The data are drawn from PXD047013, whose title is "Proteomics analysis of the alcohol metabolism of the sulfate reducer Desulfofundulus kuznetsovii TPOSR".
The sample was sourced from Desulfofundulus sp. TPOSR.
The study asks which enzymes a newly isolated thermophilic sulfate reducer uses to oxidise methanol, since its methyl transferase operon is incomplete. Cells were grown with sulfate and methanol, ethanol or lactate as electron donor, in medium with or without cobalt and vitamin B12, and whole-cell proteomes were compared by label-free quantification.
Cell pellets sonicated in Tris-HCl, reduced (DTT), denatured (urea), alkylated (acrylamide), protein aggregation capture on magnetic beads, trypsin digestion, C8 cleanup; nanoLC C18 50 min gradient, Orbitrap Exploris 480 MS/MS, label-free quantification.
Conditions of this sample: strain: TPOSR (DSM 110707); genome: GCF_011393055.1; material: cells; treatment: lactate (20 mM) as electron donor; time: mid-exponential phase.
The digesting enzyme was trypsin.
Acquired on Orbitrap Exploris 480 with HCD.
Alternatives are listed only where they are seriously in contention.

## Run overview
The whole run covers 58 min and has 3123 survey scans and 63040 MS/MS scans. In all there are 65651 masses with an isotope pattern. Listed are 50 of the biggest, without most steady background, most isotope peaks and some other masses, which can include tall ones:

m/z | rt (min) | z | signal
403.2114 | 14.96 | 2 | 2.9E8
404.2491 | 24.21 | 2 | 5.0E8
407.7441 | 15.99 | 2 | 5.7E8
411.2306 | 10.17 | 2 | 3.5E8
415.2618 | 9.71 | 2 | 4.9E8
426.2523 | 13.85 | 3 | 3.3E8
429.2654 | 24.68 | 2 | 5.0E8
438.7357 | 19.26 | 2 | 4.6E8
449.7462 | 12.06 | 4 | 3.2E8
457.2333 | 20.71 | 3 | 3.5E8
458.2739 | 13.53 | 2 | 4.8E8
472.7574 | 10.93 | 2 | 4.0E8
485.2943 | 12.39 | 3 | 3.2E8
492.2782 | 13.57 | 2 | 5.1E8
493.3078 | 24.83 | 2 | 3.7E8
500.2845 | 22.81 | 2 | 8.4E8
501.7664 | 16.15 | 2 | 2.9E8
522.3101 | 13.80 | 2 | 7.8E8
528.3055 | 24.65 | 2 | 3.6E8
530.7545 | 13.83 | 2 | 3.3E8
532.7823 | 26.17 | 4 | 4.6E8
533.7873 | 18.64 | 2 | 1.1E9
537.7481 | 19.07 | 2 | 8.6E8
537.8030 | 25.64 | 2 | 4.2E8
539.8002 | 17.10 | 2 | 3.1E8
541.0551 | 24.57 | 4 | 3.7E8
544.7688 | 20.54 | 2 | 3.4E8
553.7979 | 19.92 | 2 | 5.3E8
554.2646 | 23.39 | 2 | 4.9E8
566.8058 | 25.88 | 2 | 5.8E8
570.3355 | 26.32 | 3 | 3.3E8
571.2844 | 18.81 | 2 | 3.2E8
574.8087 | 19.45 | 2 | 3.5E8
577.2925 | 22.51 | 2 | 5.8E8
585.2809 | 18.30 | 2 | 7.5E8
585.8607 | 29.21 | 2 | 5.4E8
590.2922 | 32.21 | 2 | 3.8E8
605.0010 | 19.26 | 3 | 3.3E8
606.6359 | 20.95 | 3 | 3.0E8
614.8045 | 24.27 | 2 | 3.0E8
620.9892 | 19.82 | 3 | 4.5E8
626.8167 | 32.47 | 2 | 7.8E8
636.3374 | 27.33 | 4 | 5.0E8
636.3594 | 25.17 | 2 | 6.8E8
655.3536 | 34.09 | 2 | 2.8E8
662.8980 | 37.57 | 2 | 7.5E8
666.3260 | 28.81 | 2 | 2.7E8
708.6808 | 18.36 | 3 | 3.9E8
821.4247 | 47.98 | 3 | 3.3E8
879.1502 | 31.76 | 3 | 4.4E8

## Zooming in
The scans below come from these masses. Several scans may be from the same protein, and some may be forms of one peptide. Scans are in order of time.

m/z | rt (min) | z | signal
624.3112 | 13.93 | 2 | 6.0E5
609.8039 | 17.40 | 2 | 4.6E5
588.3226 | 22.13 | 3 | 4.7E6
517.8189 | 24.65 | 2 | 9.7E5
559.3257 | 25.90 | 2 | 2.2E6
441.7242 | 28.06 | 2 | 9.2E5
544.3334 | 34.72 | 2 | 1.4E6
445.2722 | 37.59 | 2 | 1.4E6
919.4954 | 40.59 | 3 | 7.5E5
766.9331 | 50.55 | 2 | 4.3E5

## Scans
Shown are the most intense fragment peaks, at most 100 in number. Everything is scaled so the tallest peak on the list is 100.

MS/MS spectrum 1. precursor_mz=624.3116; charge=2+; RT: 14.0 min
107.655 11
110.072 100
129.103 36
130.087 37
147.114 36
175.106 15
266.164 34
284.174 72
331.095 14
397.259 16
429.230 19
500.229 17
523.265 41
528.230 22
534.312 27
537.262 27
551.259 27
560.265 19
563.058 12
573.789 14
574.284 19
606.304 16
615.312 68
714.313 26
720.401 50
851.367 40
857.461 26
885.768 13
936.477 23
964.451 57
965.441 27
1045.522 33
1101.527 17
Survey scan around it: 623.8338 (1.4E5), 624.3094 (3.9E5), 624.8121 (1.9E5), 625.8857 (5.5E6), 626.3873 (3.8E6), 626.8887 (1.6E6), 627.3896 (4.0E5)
Ions assigned:
147.114 y1 +K
284.174 y2 +H
397.259 y3 +I
534.312 y4 +H
720.401 y5 +W
857.461 y6 +H
429.230 y6 2+
1045.522 y8 +GM
523.265 y8 2+
573.789 y9 2+ +T
528.230 b5
714.313 b6 +W
851.367 b7 +H
964.451 b8 +I
551.259 b9 2+ +H
129.103 y1-H2O
130.087 y1-NH3
266.164 y2-H2O
175.106 a2
500.229 a5
615.312 prec-H2O 2+
110.072 Imm-H
Candidate: TTGMHWHIHK
Confidence: 99%

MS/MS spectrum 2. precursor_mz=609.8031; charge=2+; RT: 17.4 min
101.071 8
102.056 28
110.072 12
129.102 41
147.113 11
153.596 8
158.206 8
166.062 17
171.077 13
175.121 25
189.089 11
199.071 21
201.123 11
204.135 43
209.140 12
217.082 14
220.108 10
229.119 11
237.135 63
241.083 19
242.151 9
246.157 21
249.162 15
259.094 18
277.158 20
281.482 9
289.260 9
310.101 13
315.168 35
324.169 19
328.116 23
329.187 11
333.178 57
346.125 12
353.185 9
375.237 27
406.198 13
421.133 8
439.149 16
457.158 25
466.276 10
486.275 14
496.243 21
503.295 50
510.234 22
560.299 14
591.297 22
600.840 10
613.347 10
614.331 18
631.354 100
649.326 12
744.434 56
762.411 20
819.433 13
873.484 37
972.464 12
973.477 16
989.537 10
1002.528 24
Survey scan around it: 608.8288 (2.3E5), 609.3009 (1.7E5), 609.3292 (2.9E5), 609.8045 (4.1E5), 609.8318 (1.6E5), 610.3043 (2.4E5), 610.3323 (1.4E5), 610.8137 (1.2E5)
Ions assigned:
175.121 y1 +R
375.237 y3 +SL
503.295 y4 +Q
631.354 y5 +Q
744.434 y6 +L
873.484 y7 +E
1002.528 y8 +E
217.082 b2 +ES
346.125 b3 +E
486.275 y4-NH3
613.347 y5-H2O
614.331 y5-NH3
199.071 b2-H2O
328.116 b3-H2O
457.158 b4-H2O
102.056 a1
189.089 a2
101.071 Imm-Q
Candidate: ESEELQQSLR
Confidence: 99%

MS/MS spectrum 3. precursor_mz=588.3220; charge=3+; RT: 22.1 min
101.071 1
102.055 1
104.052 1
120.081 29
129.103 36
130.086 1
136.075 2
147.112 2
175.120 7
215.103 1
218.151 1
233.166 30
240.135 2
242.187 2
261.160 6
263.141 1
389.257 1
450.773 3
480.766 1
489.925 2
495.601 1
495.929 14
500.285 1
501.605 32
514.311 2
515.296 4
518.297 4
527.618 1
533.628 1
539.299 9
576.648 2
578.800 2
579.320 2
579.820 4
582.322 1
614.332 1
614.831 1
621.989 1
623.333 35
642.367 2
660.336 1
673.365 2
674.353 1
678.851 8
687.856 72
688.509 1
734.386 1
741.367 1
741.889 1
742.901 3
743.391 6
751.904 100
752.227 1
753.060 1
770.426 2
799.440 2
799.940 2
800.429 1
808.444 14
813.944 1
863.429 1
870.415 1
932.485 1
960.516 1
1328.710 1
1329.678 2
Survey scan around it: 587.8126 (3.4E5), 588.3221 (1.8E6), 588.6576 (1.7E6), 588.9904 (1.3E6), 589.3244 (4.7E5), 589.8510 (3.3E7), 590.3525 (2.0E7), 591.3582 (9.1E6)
Ions assigned:
175.120 y1 +R
450.773 y7 2+
515.296 y8 2+ +E
579.820 y9 2+ +E
623.333 y10 2+ +S
687.856 y11 2+ +E
751.904 y12 2+ +K
501.605 y12 3+
808.444 y13 2+ +L
539.299 y13 3+
261.160 b2 +FL
389.257 b3 +K
518.297 b4 +E
734.386 b6 +SE
863.429 b7 +E
660.336 b11 2+
514.311 y4-NH3
642.367 y5-NH3
770.426 y6-NH3
614.332 y10-H2O 2+
678.851 y11-H2O 2+
742.901 y12-H2O 2+
743.391 y12-NH3 2+
799.440 y13-H2O 2+
799.940 y13-NH3 2+
500.285 b4-H2O
233.166 a2
582.322 prec-H2O 3+
242.187 int. LK
101.071 Imm-Q
102.055 Imm-E
120.081 Imm-F
614.831 y10-H2O 2+ isotope
Candidate: FLKESEELQQSLRR
Confidence: 99%

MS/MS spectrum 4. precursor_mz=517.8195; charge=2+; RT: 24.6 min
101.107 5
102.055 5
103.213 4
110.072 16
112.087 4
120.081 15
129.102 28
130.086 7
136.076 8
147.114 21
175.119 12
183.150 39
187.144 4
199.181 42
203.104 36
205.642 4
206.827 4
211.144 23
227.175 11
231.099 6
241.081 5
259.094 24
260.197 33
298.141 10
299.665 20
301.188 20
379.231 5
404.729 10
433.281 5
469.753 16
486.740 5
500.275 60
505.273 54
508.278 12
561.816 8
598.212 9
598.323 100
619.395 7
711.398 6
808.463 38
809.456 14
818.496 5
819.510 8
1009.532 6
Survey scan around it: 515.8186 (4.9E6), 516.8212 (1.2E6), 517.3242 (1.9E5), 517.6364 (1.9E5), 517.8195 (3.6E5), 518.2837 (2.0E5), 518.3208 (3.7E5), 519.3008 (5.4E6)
Ions assigned:
147.114 y1 +K
301.188 y3 +PG
598.323 y6 +PAE
299.665 y6 2+
711.398 y7 +L
808.463 y8 +P
404.729 y8 2+
227.175 b2 +II
129.102 y1-H2O
130.086 y1-NH3
199.181 a2
298.141 int. PAE
508.278 int. PLPAE
101.107 Imm-K
102.055 Imm-E
Candidate: IIPLPAEPGK
Confidence: 85%

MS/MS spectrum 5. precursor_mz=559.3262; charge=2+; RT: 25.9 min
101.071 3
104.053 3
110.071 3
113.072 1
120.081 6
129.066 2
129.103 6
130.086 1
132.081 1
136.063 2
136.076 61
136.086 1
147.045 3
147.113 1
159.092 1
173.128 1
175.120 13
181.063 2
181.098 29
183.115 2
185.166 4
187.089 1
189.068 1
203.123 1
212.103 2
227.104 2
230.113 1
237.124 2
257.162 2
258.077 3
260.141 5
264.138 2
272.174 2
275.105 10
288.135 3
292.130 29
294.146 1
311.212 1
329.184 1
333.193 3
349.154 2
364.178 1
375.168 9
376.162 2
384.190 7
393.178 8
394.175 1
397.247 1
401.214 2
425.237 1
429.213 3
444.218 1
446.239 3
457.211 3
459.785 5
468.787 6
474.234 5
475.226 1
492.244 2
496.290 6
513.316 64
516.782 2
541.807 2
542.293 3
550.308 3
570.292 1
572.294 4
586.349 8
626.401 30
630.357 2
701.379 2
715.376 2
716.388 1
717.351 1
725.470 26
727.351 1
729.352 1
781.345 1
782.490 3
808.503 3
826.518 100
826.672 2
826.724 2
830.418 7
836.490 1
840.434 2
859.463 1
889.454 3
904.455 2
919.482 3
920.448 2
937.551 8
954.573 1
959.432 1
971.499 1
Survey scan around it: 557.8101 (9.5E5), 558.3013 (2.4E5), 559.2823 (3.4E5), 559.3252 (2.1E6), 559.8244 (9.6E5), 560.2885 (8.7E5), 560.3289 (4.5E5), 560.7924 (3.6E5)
Ions assigned:
175.120 y1 +R
513.316 y5
257.162 y5 2+
626.401 y6 +I
725.470 y7 +V
826.518 y8 +T
954.573 y9 +Q
292.130 b2 +YQ
393.178 b3 +T
492.244 b4 +V
496.290 y5-NH3
808.503 y8-H2O
937.551 y9-NH3
468.787 y9-H2O 2+
275.105 b2-NH3
375.168 b3-H2O
474.234 b4-H2O
264.138 a2
129.066 int. AG
212.103 int. QT-H2O
230.113 int. QT
329.184 int. QTV
101.071 Imm-Q
136.076 Imm-Y
Candidate: YQTVIPAGIR
Confidence: 99%

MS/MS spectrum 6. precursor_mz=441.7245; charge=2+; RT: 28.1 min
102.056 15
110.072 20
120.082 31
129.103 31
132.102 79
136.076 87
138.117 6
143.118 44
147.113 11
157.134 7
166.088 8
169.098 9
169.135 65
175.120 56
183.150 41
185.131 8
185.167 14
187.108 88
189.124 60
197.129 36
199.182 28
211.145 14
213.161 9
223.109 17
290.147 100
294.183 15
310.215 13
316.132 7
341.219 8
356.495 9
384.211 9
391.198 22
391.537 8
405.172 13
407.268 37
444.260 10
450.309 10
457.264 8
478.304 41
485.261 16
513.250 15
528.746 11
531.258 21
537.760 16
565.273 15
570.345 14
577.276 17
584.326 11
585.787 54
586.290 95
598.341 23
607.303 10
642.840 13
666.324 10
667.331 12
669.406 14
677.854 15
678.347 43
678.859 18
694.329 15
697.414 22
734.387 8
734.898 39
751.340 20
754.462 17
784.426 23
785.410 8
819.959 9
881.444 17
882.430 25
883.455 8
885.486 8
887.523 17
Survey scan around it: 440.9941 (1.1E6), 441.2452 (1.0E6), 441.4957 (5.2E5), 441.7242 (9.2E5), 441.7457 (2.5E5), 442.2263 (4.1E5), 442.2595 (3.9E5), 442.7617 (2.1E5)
Ions assigned:
132.102 y1 +L
189.124 y2 +G
531.258 b4
694.329 b5 +Y
751.340 b6 +G
513.250 b4-H2O
666.324 a5
102.056 Imm-E
136.076 Imm-Y
Candidate: KWESYGL
Confidence: 75%

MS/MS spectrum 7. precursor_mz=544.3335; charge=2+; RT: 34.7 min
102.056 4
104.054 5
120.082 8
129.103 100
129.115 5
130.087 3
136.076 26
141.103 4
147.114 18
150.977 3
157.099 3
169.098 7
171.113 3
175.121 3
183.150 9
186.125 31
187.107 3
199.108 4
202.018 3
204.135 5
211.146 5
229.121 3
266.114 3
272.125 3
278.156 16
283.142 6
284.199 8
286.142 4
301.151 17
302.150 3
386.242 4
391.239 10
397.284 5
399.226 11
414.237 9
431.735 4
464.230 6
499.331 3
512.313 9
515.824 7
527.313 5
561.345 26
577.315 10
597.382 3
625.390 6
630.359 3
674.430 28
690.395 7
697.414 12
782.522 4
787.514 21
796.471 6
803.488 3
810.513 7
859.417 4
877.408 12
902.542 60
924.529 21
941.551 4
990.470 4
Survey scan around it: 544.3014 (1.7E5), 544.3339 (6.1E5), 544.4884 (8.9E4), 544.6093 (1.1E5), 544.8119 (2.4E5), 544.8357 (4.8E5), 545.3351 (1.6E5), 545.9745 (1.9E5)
Ions assigned:
147.114 y1 +K
278.156 y2 +M
391.239 y3 +L
561.345 y5 +GL
674.430 y6 +L
787.514 y7 +L
902.542 y8 +D
515.824 y9 2+ +K
186.125 b2 +GK
301.151 b3 +D
414.237 b4 +L
810.513 b8
941.551 b9 +M
129.103 y1-H2O
130.087 y1-NH3
169.098 b2-NH3
283.142 b3-H2O
924.529 b9-NH3
386.242 a4
782.522 a8
171.113 int. LG
229.121 int. DL
284.199 int. LLG
397.284 int. LLGL
399.226 int. DLLG
104.054 Imm-M
Candidate: GKDLLGLLMK
Confidence: 99%

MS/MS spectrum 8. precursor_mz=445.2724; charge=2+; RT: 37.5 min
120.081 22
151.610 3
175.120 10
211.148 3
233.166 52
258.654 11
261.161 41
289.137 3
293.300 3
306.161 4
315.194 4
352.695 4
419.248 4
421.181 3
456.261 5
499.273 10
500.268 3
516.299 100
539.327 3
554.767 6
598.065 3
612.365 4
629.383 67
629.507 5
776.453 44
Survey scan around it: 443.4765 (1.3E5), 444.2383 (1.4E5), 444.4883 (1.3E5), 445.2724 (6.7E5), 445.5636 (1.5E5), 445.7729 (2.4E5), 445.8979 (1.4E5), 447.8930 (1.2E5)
Ions assigned:
175.120 y1 +R
306.161 y2 +M
419.248 y3 +L
516.299 y4 +P
258.654 y4 2+
629.383 y5 +L
315.194 y5 2+
776.453 y6 +F
261.161 b2 +IF
289.137 y2-NH3
499.273 y4-NH3
233.166 a2
120.081 Imm-F
Candidate: IFLPLMR
Confidence: 99%

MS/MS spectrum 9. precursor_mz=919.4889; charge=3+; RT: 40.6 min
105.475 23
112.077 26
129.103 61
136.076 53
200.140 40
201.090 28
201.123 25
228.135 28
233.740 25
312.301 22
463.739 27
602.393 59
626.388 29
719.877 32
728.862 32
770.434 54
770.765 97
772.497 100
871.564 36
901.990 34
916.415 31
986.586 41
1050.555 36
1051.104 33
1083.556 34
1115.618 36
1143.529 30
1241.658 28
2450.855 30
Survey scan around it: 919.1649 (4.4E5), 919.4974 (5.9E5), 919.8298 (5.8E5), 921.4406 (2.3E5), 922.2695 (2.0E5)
Ions assigned: nothing assigned
Candidate: unknown

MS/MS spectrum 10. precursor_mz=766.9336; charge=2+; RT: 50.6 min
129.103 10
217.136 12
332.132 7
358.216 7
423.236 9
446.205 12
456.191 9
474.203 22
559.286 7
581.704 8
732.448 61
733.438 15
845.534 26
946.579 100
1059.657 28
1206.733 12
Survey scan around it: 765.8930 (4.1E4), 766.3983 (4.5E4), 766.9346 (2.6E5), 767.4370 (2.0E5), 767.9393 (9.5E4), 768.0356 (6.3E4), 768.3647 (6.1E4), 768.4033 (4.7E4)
Ions assigned:
423.236 y3 +FTR
732.448 y6 +PLV
845.534 y7 +L
946.579 y8 +T
1059.657 y9 +I
1206.733 y10 +F
474.203 b5
456.191 b5-H2O
446.205 a5
358.216 int. PFI
Candidate: DGGPFITLPLVFTR
Confidence: 90%

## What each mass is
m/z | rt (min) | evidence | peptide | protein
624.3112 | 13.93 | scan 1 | TTGMHWHIHK | 4-hydroxy-3-polyprenylbenzoate decarboxylase (A0A1M6J693)
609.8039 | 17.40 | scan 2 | ESEELQQSLR | S1 RNA binding domain protein (A0A1M6DXP1)
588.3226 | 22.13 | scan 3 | FLKESEELQQSLRR | S1 RNA binding domain protein (A0A1M6DXP1)
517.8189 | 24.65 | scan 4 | IIPLPAEPGK | Looped-hinge helix DNA binding domain-containing protein, AbrB family (A0A1M6AQT2)
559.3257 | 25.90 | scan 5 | YQTVIPAGIR | Looped-hinge helix DNA binding domain-containing protein, AbrB family (A0A1M6AQT2)
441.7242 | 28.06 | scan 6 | KWESYGL (uncertain) | 4-hydroxy-3-polyprenylbenzoate decarboxylase (A0A1M6J693), if the peptide is right
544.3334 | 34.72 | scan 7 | GKDLLGLLMK | Looped-hinge helix DNA binding domain-containing protein, AbrB family (A0A1M6AQT2)
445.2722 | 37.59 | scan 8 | IFLPLMR | 4-hydroxy-3-polyprenylbenzoate decarboxylase (A0A1M6J693)
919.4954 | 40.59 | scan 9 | unknown | -
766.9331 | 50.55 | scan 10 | DGGPFITLPLVFTR | 4-hydroxy-3-polyprenylbenzoate decarboxylase (A0A1M6J693)

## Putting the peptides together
- Scans 1, 8 and 10: 3 peptides of 4-hydroxy-3-polyprenylbenzoate decarboxylase (SAMN02745219_02523, A0A1M6J693, Desulfofundulus thermosubterraneus). These scans cover residues 148-161, 182-191 and 328-334 of its 478 residues. Scan 6 may belong here too.
- Scans 2 and 3: 2 peptides of S1 RNA binding domain protein (SAMN02745219_01041, A0A1M6DXP1, Desulfofundulus thermosubterraneus). These scans cover residues 100-113 of its 129 residues.
- Scans 4, 5 and 7: 3 peptides of Looped-hinge helix DNA binding domain-containing protein, AbrB family (SAMN02745219_00239, A0A1M6AQT2, Desulfofundulus thermosubterraneus). These scans cover residues 15-24, 46-55 and 63-72 of its 82 residues.